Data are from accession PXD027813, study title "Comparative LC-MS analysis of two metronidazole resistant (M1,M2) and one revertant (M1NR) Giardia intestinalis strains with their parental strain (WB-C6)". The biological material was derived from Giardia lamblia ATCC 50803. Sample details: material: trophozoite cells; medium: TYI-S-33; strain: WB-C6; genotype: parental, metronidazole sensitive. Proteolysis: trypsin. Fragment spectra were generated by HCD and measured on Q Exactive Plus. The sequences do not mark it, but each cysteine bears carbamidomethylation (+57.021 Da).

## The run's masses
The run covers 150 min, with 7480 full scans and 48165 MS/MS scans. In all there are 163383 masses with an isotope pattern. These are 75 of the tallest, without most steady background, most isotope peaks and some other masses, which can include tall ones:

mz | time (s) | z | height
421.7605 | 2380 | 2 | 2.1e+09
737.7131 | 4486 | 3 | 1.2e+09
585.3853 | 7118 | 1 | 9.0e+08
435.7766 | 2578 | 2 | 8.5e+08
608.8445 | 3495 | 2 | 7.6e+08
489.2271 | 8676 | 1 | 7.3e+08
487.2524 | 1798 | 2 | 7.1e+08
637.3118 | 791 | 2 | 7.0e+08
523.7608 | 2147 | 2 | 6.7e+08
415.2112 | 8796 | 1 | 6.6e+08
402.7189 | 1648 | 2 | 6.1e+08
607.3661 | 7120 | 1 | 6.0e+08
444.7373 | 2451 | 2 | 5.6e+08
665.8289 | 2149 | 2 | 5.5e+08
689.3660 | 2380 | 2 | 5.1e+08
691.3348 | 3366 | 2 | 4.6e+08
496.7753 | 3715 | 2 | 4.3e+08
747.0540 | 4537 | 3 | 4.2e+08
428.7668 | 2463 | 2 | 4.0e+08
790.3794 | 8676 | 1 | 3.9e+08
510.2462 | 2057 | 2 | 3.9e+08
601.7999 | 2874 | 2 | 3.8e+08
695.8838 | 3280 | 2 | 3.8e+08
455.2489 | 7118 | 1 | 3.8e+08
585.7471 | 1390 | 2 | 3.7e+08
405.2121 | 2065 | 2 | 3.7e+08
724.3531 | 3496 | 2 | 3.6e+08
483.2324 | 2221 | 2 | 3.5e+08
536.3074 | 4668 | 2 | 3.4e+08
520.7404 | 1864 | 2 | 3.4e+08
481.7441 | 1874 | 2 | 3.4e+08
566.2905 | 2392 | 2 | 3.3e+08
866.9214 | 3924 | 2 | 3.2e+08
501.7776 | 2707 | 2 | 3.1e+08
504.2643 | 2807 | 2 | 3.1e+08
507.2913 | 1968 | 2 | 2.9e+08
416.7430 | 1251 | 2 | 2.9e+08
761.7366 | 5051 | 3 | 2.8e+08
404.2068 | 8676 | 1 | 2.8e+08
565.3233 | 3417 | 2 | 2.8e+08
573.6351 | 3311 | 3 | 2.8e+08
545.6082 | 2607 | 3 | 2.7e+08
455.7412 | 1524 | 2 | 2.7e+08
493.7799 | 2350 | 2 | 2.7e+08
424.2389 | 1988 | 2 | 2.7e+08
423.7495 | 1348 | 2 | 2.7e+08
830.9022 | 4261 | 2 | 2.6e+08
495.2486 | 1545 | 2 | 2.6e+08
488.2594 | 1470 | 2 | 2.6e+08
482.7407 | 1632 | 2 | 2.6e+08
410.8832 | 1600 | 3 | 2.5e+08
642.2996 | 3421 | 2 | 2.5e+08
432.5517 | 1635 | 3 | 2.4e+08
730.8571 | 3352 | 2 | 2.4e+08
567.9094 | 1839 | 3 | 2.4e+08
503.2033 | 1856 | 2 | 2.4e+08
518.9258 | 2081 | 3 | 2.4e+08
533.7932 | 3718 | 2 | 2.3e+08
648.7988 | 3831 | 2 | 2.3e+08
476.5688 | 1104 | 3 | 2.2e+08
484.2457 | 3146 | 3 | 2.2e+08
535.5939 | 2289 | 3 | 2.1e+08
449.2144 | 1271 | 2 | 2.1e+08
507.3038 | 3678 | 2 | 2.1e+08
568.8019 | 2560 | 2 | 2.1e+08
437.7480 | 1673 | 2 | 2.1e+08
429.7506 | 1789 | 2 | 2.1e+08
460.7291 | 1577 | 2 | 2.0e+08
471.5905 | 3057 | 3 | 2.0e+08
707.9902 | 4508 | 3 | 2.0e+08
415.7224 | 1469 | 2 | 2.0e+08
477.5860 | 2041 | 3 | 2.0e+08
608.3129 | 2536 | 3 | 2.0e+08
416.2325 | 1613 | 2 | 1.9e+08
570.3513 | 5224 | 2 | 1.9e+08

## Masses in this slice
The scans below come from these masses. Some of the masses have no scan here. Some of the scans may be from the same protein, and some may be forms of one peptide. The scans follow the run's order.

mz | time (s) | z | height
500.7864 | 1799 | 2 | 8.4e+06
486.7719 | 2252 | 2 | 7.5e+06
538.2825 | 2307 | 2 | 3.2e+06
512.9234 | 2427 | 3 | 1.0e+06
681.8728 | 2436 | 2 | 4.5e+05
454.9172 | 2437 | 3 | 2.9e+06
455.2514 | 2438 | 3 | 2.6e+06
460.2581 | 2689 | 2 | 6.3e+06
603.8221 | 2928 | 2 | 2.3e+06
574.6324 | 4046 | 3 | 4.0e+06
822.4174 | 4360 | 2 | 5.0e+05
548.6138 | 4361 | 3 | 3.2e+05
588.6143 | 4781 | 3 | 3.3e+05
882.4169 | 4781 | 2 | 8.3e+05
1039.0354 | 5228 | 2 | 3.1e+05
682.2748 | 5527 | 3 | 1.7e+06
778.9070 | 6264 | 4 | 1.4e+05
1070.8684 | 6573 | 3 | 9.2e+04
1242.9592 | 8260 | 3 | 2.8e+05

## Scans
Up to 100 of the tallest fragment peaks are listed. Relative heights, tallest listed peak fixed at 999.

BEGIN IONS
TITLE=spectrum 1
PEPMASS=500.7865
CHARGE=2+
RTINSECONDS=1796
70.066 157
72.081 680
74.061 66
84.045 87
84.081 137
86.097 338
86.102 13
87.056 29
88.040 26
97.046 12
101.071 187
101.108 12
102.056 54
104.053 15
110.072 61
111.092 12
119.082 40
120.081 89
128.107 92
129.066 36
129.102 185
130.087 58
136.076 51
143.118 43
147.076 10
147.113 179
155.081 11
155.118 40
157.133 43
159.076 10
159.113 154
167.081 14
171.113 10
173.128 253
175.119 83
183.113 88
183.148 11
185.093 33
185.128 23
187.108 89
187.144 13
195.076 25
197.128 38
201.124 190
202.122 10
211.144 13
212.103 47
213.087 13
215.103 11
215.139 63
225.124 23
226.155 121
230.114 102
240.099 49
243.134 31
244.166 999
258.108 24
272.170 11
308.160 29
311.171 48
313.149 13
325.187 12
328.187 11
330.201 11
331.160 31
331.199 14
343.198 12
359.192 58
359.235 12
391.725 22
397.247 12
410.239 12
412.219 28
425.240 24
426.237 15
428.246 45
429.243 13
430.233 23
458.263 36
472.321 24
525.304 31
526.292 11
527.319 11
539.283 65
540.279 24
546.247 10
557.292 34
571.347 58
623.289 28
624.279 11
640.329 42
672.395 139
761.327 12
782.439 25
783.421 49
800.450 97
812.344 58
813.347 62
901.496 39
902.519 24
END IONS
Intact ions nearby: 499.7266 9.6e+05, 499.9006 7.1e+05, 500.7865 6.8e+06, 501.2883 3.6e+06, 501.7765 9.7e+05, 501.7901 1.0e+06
Interpreted peaks: none
Likeliest peptide: unknown

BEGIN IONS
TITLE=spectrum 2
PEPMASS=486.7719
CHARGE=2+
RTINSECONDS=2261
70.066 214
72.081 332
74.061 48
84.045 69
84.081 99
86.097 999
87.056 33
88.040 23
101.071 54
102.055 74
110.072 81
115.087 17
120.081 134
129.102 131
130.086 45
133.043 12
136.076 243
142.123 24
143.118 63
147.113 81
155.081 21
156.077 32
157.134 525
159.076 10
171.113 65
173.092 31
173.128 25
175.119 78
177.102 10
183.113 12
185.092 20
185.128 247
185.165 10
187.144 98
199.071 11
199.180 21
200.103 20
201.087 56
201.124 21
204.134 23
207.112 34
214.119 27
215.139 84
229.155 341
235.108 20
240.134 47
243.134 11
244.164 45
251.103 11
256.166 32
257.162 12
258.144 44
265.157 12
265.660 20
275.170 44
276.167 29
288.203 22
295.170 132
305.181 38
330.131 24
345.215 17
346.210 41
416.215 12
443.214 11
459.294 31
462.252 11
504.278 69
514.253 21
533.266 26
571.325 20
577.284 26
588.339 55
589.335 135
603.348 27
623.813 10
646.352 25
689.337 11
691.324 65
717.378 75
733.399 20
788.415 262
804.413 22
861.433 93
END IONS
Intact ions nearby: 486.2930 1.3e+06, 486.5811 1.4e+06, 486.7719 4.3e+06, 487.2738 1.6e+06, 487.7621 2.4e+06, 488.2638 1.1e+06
Interpreted peaks:
ion	m/z
E-H2O immonium	84.045
K-NH3 immonium	84.081
L/I immonium	86.097
Q immonium	101.071
E immonium	102.055
y1-H2O	129.102
y1-NH3	130.086
y1	147.113
a2	157.134
internal AE-CO	173.092
b2	185.128
internal AQ	200.103
internal AE	201.087
internal EL-CO	215.139
internal EL	243.134
b3	256.166
y2-H2O	257.162
y2-NH3	258.144
y2	275.170
internal AEE	330.131
y3	346.210
internal LAEE	443.214
y4	459.294
b5	514.253
y5	588.339
y6	717.378
y7	788.415
Likeliest peptide: ALAEELAQK
Estimated confidence: confident, 99%

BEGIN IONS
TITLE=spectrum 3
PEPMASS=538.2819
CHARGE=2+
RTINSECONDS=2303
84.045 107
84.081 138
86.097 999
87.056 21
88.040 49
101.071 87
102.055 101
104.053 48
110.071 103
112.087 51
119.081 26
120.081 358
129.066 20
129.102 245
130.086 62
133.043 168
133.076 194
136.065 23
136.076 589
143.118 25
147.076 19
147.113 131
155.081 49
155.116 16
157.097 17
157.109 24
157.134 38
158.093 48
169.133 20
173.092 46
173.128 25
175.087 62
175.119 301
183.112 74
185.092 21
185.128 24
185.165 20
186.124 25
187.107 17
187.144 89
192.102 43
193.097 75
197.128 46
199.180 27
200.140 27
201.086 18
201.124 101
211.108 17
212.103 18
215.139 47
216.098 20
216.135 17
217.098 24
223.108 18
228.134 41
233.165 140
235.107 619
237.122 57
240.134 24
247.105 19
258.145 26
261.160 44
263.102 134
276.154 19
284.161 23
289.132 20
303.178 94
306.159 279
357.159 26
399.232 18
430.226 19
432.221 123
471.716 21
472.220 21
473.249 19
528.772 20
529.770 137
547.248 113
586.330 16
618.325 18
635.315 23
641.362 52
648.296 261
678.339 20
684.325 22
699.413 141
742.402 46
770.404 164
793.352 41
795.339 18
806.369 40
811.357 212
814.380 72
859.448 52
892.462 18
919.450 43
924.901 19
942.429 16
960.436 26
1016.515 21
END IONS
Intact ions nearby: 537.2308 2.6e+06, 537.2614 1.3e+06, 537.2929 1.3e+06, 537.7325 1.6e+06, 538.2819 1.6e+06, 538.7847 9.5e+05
Interpreted peaks:
ion	m/z
E-H2O immonium	84.045
L/I immonium	86.097
E immonium	102.055
M immonium	104.053
R-NH3 immonium	112.087
y1-H2O	157.109
y1-NH3	158.093
y1	175.119
y2-NH3	289.132
y2	306.159
b3	399.232
p-NH3++	529.770
b5	641.362
b6	770.404
y6	806.369
y7	919.450
Likeliest peptide: RLEIEEMR
Estimated confidence: tentative, 50%
Alternatives: RIEIEEMR, tentative, 50%

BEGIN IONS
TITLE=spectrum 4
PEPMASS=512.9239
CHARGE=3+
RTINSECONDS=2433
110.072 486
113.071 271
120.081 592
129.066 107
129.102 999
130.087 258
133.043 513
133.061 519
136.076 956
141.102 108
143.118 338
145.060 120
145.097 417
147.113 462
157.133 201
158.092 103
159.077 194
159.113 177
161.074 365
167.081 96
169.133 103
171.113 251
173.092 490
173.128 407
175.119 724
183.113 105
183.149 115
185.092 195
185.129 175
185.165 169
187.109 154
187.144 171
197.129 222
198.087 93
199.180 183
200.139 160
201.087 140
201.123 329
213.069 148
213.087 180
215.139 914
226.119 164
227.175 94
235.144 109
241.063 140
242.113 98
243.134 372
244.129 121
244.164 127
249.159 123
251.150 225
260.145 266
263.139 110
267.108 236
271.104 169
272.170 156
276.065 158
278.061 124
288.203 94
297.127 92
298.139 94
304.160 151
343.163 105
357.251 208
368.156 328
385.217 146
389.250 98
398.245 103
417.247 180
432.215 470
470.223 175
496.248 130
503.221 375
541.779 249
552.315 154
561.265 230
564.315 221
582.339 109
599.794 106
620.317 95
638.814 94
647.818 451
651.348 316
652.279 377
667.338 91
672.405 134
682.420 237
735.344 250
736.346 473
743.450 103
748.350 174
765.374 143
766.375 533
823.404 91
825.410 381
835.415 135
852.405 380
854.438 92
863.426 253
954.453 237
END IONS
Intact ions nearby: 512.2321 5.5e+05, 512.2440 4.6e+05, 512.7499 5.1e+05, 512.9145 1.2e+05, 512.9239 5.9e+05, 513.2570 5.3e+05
Interpreted peaks:
ion	m/z
Y immonium	136.076
y1-NH3	158.092
y1	175.119
a2	215.139
b2	243.134
y2	288.203
y3	389.250
y11+++	432.215
internal EPDK	470.223
y9++	541.779
y4	552.315
y11-H2O++	638.814
y11++	647.818
y5	667.338
y7	825.410
b8-H2O	852.405
y8	954.453
Likeliest peptide: LEPDKEGTDYTLR
Estimated confidence: confident, 99%

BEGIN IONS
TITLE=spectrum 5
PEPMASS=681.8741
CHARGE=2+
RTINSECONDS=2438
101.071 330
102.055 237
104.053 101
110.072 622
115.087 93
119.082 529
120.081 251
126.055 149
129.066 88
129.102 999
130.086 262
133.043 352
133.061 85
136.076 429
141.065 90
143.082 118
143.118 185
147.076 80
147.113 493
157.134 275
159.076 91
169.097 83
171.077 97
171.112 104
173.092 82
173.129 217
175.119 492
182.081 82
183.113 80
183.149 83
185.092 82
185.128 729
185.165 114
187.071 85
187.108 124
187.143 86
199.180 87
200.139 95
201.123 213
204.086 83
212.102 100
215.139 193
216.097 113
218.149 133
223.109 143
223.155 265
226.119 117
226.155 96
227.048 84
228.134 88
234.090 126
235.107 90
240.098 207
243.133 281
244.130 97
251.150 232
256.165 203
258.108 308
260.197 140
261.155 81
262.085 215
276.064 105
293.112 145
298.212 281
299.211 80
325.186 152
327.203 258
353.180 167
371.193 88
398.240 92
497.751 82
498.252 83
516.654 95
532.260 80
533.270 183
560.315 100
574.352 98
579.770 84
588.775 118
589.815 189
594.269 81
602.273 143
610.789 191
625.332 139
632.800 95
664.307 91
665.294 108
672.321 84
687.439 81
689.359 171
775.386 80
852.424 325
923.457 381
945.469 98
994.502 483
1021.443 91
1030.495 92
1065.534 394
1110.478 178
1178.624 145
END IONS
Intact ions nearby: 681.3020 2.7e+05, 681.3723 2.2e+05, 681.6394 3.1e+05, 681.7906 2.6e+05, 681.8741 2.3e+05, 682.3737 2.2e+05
Interpreted peaks:
ion	m/z
Q immonium	101.071
E immonium	102.055
Y immonium	136.076
a2	157.134
y1	175.119
b2	185.128
internal ALA	256.165
b3	298.212
internal ALAA	327.203
y8++	497.751
y8++ 13C	498.252
y9++	533.270
y4	560.315
y10++	589.815
y11++	625.332
y5	689.359
y6	852.424
y7	923.457
y8	994.502
y9	1065.534
y10	1178.624
Likeliest peptide: IALAAAYEEQKR
Estimated confidence: confident, 99%

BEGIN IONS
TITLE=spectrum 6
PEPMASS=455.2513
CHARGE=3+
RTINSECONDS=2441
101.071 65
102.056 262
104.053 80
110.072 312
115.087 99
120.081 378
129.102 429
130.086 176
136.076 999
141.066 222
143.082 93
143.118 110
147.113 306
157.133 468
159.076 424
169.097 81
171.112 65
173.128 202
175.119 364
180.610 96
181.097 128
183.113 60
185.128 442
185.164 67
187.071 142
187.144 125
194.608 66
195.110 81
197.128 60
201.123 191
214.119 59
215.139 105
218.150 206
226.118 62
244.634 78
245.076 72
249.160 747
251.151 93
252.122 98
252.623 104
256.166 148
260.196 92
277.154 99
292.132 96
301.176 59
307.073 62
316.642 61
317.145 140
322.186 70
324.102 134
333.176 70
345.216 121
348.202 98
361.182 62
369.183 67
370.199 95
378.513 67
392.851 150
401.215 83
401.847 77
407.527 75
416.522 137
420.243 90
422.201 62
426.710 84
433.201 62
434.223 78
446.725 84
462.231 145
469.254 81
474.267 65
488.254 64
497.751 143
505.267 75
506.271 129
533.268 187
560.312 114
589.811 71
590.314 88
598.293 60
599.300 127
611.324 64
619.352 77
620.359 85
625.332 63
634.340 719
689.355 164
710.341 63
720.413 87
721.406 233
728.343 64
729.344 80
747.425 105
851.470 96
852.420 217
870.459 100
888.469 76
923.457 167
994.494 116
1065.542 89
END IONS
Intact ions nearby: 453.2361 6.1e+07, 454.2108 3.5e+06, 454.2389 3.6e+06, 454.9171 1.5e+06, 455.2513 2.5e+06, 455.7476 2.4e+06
Interpreted peaks:
ion	m/z
Q immonium	101.071
E immonium	102.056
Y immonium	136.076
a2	157.133
y1	175.119
b2	185.128
internal AAA	214.119
internal ALA	256.166
y6++	426.710
y7++	462.231
y8++	497.751
y9++	533.268
y4	560.312
y10++	589.811
y10++ 13C	590.314
y11++	625.332
y5	689.355
y6	852.420
y7	923.457
y8	994.494
y9	1065.542
Likeliest peptide: IALAAAYEEQKR at M+1
Estimated confidence: confident, 99%

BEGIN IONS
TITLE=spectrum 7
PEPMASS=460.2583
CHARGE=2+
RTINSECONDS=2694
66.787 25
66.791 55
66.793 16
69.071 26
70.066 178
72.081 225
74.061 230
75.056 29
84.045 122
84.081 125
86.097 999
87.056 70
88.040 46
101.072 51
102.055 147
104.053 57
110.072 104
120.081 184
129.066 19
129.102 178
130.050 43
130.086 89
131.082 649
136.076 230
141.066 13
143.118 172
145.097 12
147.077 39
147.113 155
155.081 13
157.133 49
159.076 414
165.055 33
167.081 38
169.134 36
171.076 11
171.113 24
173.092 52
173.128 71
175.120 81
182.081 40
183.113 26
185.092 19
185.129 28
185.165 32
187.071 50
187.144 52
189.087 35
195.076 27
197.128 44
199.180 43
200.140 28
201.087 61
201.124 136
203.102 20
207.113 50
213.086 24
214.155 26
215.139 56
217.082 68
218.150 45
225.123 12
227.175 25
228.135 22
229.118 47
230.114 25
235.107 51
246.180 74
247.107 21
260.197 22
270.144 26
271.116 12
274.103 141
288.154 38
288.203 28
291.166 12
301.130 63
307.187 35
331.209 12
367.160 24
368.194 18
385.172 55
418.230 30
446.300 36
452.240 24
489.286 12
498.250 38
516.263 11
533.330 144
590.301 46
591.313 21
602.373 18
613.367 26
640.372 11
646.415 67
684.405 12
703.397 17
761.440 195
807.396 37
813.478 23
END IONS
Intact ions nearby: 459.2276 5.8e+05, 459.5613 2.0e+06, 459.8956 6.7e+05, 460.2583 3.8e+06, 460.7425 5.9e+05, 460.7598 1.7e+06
Interpreted peaks:
ion	m/z
V immonium	72.081
K-NH3 immonium	84.081
L/I immonium	86.097
D immonium	88.040
y1-H2O	129.102
y1-NH3	130.086
a2	131.082
b2-H2O	141.066
y1	147.113
b2	159.076
internal IS-CO	173.128
internal IS-H2O	183.113
internal AD	187.071
internal IS	201.124
y4-NH3++	215.139
internal DI	229.118
y2	246.180
internal ISS-H2O	270.144
b3	274.103
internal ISS	288.154
y4	446.300
y5	533.330
y6	646.415
y7	761.440
Likeliest peptide: SADISSIVK
Estimated confidence: confident, 99%

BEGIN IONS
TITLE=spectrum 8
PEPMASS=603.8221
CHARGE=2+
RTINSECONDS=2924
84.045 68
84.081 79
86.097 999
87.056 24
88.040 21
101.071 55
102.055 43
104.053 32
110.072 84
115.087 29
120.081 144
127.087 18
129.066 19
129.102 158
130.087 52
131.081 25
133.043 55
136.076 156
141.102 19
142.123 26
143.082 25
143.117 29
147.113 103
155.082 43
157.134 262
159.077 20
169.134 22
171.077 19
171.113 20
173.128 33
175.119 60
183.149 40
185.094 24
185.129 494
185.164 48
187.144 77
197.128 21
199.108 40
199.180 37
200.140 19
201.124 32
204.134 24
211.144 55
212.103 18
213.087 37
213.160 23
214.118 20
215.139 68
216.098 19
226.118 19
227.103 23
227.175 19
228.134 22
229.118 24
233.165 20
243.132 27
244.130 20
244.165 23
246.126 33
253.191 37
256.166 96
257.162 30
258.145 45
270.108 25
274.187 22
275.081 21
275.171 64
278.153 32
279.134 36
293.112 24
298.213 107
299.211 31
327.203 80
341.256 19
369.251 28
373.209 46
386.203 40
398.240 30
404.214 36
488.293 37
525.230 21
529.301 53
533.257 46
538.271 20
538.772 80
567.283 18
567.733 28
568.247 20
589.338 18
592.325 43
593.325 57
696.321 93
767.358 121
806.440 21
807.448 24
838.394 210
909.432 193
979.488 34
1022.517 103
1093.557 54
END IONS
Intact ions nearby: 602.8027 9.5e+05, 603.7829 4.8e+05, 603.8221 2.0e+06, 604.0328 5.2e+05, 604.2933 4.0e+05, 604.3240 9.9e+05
Against scan 5, the neutral mass is about 156.10 Da lighter. Shared peaks include scan 5's b2 and b3. Moved by the same mass: that scan's y4 to 404.214 (y3 here), y5 to 533.257 (y4 here), y6 to 696.321 (y5 here), y7 to 767.358 (y6 here), y8 to 838.394 (y7 here).
Interpreted peaks:
ion	m/z
E-H2O immonium	84.045
K-NH3 immonium	84.081
L/I immonium	86.097
Q immonium	101.071
E immonium	102.055
internal AA-CO	115.087
y1-H2O	129.102
y1-NH3	130.087
Y immonium	136.076
internal AA	143.082
y1	147.113
a2	157.134
b2	185.129
internal AAA	214.118
internal ALA	256.166
y2-H2O	257.162
y2-NH3	258.145
y2	275.171
internal YE	293.112
b3	298.213
internal ALAA	327.203
a4	341.256
b4	369.251
y3-H2O	386.203
y3	404.214
y4	533.257
y10-H2O++	538.271
y10-NH3++	538.772
y5	696.321
y6	767.358
y7	838.394
y8	909.432
y9	1022.517
y10	1093.557
Likeliest peptide: IALAAAYEEQK
Estimated confidence: confident, 99%

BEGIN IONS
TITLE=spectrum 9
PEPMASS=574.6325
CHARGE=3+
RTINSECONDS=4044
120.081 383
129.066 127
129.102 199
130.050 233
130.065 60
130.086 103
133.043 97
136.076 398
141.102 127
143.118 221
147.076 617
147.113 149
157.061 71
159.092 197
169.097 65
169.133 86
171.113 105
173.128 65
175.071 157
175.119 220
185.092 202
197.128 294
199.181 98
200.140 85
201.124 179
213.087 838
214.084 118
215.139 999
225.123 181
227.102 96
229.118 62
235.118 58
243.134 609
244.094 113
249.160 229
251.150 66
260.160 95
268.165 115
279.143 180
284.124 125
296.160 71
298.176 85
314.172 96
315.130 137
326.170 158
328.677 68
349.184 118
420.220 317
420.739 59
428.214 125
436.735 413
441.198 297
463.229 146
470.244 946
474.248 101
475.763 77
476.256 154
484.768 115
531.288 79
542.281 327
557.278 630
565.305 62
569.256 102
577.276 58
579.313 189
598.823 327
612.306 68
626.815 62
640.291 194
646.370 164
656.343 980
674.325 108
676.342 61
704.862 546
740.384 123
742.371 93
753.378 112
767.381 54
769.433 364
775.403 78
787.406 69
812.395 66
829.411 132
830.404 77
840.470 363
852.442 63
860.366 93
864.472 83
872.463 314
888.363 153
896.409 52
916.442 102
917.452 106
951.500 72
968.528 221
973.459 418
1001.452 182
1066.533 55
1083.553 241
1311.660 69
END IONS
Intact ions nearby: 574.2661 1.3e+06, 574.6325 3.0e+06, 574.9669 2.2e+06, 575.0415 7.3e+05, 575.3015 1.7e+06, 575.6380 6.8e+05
Interpreted peaks:
ion	m/z
y1	175.119
a2	215.139
b2-H2O	225.123
b2	243.134
y5++	279.143
internal APD	284.124
b3-H2O	296.160
b3	314.172
internal DQA	315.130
internal PDI	326.170
y6++	328.677
y3	349.184
y4	420.220
y8++	420.739
internal IDQA	428.214
internal PDID	441.198
y13+++	470.244
y9-H2O++	475.763
y9-NH3++	476.256
y9++	484.768
y10++	542.281
y5	557.278
internal PDIDQ	569.256
y11++	598.823
internal PDIDQA	640.291
y6	656.343
y13++	704.862
y14++	740.384
y7	769.433
y8	840.470
y9-NH3	951.500
y9	968.528
b10	1066.533
y10	1083.553
y12	1311.660
Likeliest peptide: ELAPDIDQAIVHASSR
Estimated confidence: confident, 99%

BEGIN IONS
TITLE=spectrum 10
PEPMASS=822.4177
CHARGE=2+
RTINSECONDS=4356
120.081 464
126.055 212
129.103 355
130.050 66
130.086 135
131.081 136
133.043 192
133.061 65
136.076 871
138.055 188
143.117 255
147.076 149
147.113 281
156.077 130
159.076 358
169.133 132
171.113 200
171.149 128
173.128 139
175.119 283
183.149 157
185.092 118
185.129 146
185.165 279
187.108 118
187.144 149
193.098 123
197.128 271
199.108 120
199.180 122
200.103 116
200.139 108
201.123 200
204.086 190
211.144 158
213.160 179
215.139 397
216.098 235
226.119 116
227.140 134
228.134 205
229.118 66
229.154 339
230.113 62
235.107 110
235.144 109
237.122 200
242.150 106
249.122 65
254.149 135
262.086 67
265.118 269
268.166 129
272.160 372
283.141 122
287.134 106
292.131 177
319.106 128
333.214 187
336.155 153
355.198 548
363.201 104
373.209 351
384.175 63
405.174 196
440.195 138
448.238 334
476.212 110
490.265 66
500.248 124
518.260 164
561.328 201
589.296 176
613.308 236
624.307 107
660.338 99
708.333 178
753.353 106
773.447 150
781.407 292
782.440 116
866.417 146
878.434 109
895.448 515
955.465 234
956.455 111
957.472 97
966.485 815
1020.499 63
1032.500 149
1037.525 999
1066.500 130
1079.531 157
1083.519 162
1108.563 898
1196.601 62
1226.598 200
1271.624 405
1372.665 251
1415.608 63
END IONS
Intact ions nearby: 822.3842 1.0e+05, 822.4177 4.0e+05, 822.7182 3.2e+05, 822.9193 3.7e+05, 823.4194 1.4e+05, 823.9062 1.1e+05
Interpreted peaks:
ion	m/z
y1-H2O	129.103
y1-NH3	130.086
a2	131.081
Y immonium	136.076
y1	147.113
b2	159.076
internal AL	185.129
internal SV	187.108
internal LT-CO	187.144
internal LT-H2O	197.128
internal ID-CO	201.123
internal LT	215.139
internal ID	229.118
y2-NH3	229.154
internal YA	235.107
internal TY-CO	237.122
b3-H2O	254.149
internal TY	265.118
b3	272.160
y3	333.214
internal TYA	336.155
b4-H2O	355.198
b4	373.209
y4	448.238
b5-H2O	518.260
y5	561.328
b6-H2O	589.296
b7-H2O	660.338
y7	781.407
y8-NH3	878.434
y8	895.448
y9	966.485
y10-NH3	1020.499
y10	1037.525
b11	1083.519
y11	1108.563
b12	1196.601
y12	1271.624
y13	1372.665
Likeliest peptide: SALTYAAANGYIDSVK
Estimated confidence: confident, 99%

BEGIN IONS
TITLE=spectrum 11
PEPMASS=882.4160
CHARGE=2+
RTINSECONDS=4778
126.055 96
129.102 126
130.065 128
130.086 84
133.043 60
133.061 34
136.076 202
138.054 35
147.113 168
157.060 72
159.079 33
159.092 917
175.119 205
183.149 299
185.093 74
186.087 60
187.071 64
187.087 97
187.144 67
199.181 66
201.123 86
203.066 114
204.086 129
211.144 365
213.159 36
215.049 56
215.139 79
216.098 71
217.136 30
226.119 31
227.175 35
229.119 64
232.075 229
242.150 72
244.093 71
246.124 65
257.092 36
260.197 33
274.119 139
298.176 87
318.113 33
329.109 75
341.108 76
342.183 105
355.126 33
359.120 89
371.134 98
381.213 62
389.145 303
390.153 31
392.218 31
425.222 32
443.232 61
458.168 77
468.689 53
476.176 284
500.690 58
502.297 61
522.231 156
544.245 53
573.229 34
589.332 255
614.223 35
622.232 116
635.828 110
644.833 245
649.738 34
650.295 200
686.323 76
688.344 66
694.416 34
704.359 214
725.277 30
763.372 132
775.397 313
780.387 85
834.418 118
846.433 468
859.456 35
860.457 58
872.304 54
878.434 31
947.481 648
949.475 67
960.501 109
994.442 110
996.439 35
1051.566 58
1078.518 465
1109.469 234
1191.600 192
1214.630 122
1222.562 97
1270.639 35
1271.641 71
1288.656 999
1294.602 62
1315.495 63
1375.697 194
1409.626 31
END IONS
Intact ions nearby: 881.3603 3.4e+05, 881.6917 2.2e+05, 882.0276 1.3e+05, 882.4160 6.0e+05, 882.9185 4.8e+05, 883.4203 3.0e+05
Interpreted peaks:
ion	m/z
y1-H2O	129.102
y1-NH3	130.086
y1	147.113
W immonium	159.092
internal PL-CO	183.149
internal SP	185.093
internal AD	187.071
b2	203.066
internal PL	211.144
internal QL	242.150
internal WS-CO	246.124
y2	260.197
internal WS	274.119
internal SPL	298.176
internal PLM	342.183
b3-H2O	371.134
b3	389.145
internal PLMT	443.232
b4-H2O	458.168
b4	476.176
y4	502.297
b5	573.229
y5	589.332
y12-H2O++	635.828
y12++	644.833
b6	686.323
y13++	688.344
y6	704.359
y7	775.397
y8	846.433
y9	947.481
y10	1078.518
y11	1191.600
y12-H2O	1270.639
y12-NH3	1271.641
y12	1288.656
y13	1375.697
Likeliest peptide: SDWSPLMTAADSNQLK
Estimated confidence: confident, 99%

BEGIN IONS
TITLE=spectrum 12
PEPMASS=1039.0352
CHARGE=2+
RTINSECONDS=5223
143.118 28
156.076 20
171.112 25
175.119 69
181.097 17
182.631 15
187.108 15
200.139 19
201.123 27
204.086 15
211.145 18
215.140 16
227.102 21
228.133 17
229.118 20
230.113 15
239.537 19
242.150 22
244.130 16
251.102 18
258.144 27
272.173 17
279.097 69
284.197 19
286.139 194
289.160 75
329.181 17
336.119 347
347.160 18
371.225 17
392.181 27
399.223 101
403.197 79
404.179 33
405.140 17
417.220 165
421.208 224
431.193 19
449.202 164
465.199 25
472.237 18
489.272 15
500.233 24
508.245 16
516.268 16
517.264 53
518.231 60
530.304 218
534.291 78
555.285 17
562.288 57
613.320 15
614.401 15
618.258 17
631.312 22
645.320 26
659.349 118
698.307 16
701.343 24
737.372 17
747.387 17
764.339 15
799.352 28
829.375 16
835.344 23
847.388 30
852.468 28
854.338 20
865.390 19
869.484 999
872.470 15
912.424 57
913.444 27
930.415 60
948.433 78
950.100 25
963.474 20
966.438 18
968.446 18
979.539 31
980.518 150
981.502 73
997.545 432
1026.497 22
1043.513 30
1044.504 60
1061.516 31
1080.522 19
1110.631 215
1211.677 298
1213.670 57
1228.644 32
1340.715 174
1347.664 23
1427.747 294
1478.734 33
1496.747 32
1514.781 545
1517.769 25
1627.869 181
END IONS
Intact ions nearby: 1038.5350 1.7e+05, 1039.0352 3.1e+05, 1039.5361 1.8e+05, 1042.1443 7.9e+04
Interpreted peaks:
ion	m/z
internal GL-CO	143.118
internal GL	171.112
y1	175.119
internal LS	201.123
internal PL	211.145
internal TI	215.140
internal IQ	242.150
a2	251.102
b2	279.097
internal GLL	284.197
internal DGL	286.139
y2	289.160
b3	336.119
internal DGLL	399.223
y3	417.220
a4	421.208
b4-H2O	431.193
b4	449.202
internal ETIQ	472.237
y4	530.304
a5	534.291
b5	562.288
b6-H2O	631.312
y5	659.349
b8-H2O	847.388
y7-NH3	852.468
b8	865.390
y7	869.484
b9-H2O	948.433
b9	966.438
y8-H2O	979.539
y8-NH3	980.518
y8	997.545
b10-H2O	1061.516
y9	1110.631
y10	1211.677
y11	1340.715
y12	1427.747
y13	1514.781
y14	1627.869
Likeliest peptide: YDGLLSSETIQPLEIQNR at M+1
Estimated confidence: confident, 99%

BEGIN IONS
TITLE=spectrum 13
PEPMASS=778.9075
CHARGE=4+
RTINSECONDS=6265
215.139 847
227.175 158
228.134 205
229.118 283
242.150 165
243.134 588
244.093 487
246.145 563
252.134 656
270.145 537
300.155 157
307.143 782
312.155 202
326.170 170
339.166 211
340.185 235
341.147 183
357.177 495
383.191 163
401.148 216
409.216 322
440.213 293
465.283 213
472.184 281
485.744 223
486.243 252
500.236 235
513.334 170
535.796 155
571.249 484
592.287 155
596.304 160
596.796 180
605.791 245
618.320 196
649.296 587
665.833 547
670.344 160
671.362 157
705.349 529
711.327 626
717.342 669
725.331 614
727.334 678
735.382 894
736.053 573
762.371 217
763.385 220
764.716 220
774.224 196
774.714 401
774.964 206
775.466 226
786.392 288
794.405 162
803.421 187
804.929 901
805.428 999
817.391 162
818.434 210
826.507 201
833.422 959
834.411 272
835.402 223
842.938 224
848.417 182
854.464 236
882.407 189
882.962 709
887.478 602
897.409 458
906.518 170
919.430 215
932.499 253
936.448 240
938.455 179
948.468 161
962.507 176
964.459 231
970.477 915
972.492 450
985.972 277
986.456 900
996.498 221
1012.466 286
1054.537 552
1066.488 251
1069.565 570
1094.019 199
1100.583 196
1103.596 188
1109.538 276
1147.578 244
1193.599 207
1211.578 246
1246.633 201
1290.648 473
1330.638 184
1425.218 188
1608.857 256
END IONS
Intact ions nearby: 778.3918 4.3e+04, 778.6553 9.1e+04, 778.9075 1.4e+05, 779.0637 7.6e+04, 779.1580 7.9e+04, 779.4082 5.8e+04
Interpreted peaks: none
Likeliest peptide: unidentified

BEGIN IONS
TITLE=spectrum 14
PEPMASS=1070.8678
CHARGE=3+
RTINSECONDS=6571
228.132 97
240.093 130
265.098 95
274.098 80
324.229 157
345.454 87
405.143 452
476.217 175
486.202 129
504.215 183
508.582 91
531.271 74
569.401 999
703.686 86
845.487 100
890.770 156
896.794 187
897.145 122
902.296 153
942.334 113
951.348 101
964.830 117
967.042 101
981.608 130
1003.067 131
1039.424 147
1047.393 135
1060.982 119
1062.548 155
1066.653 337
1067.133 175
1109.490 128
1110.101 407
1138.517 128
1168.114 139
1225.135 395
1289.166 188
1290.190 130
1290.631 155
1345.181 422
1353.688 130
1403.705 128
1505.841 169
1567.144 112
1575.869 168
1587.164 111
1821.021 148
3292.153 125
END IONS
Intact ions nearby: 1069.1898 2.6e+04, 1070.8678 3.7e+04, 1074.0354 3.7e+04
Interpreted peaks:
ion	m/z
internal IIP	324.229
b4	405.143
a5	476.217
b5-H2O	486.202
b5	504.215
y5	569.401
y18++	967.042
b10	1047.393
y22++	1110.101
y25++	1289.166
y15	1575.869
Likeliest peptide: SEMGVQENDGGTALMLAAEEGHADIIPLLVK at M+2
Estimated confidence: leaning, 80%
Alternatives: SEMGVQEN(+0.98)DGGTALMLAAEEGHADIIPLLVK at M+1, doubtful, 10%

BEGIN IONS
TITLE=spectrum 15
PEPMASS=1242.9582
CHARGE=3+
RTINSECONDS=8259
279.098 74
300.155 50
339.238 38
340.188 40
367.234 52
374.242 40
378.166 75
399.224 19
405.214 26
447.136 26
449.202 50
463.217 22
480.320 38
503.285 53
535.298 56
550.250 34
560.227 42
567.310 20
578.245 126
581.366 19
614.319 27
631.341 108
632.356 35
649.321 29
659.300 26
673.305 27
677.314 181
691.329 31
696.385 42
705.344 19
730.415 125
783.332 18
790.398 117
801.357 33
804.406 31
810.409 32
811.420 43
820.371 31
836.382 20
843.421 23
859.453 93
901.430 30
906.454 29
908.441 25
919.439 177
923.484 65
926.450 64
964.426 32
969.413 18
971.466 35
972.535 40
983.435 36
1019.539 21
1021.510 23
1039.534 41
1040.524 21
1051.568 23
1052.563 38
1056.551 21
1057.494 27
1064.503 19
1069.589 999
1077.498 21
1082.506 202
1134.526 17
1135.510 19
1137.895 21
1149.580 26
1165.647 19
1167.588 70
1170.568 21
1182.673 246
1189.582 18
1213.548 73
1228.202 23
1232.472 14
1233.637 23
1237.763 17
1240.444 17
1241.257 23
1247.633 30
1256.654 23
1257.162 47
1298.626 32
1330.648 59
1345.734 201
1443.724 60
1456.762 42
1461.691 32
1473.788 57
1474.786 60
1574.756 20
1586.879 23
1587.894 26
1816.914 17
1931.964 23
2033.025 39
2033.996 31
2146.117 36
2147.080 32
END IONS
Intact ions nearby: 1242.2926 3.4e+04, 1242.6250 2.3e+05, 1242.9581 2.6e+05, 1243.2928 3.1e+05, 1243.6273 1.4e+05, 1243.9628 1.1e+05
Interpreted peaks:
ion	m/z
b2	279.098
internal VAE	300.155
internal PLE	340.188
internal PVGI	367.234
y3	374.242
b3	378.166
internal VAEV	399.224
internal LQY	405.214
internal TDDD	447.136
b4	449.202
internal YVAE	463.217
internal PVGIL	480.320
y4	503.285
y9++	535.298
a5	550.250
internal PLEVQ	567.310
b5	578.245
internal PVGILT	581.366
y5-NH3	614.319
y5	631.341
a6	649.321
b6-H2O	659.300
b6	677.314
y6	730.415
b7	790.398
y7	859.453
b8-H2O	901.430
b8	919.439
y8	972.535
y9-H2O	1051.568
y9-NH3	1052.563
b9-H2O	1064.503
y9	1069.589
b9	1082.506
y10-NH3	1165.647
y10	1182.673
b10	1213.548
y22++	1256.654
y22++ 13C	1257.162
y11	1345.734
y12-NH3	1456.762
y12	1473.788
y12 13C	1474.786
y13	1586.879
y13 13C	1587.894
y16	1931.964
y17	2033.025
Likeliest peptide: DYVAEVLEYMPVGILTDDDLQYLPLEVQENIK at M+2
Estimated confidence: confident, 99%

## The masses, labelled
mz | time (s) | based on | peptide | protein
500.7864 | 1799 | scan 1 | unknown | -
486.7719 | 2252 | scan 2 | ALAEELAQK | Meiosis-specific nuclear structural protein 1 (A8BS98)
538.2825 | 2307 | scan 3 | RLEIEEMR (I or L uncertain) | Meiosis-specific nuclear structural protein 1 (A8BS98)
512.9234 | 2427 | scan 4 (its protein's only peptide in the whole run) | LEPDKEGTDYTLR | Tubulin specific chaperone D (A8BEZ7) (rests on one peptide)
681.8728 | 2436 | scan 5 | IALAAAYEEQKR | Meiosis-specific nuclear structural protein 1 (A8BS98)
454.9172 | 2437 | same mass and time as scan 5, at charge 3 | IALAAAYEEQKR | Meiosis-specific nuclear structural protein 1 (A8BS98)
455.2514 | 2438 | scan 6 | IALAAAYEEQKR at M+1 | Meiosis-specific nuclear structural protein 1 (A8BS98)
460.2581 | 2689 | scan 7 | SADISSIVK | Ankyrin repeat protein 1 (A0A644F9X3)
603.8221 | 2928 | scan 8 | IALAAAYEEQK | Meiosis-specific nuclear structural protein 1 (A8BS98)
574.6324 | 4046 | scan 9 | ELAPDIDQAIVHASSR | Ankyrin repeat protein 1 (A0A644F9X3)
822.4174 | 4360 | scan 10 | SALTYAAANGYIDSVK | Ankyrin repeat protein 1 (A0A644F9X3)
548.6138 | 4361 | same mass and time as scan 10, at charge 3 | SALTYAAANGYIDSVK | Ankyrin repeat protein 1 (A0A644F9X3)
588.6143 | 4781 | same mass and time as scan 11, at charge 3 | SDWSPLMTAADSNQLK | Ankyrin repeat protein 1 (A0A644F9X3)
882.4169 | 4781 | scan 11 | SDWSPLMTAADSNQLK | Ankyrin repeat protein 1 (A0A644F9X3)
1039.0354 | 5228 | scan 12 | YDGLLSSETIQPLEIQNR at M+1 | Ankyrin repeat protein 1 (A0A644F9X3)
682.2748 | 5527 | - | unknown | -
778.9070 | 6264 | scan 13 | unknown | -
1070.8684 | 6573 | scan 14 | SEMGVQENDGGTALMLAAEEGHADIIPLLVK at M+2 (uncertain) | Ankyrin repeat protein 1 (A0A644F9X3)
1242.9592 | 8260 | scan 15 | DYVAEVLEYMPVGILTDDDLQYLPLEVQENIK at M+2 | Meiosis-specific nuclear structural protein 1 (A8BS98)

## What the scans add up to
- Scans 2, 3, 5, 6, 8 and 15: 5 peptides of Meiosis-specific nuclear structural protein 1 (GL50803_0016267, A8BS98). These scans cover residues 184-191, 298-306, 318-329 and 454-485 of its 537 residues.
- Scans 7, 9, 10, 11, 12 and 14: 6 peptides of Ankyrin repeat protein 1 (GL50803_0023492, A0A644F9X3). These scans cover residues 134-149, 158-173, 267-284, 362-370, 387-402 and 535-565 of its 721 residues.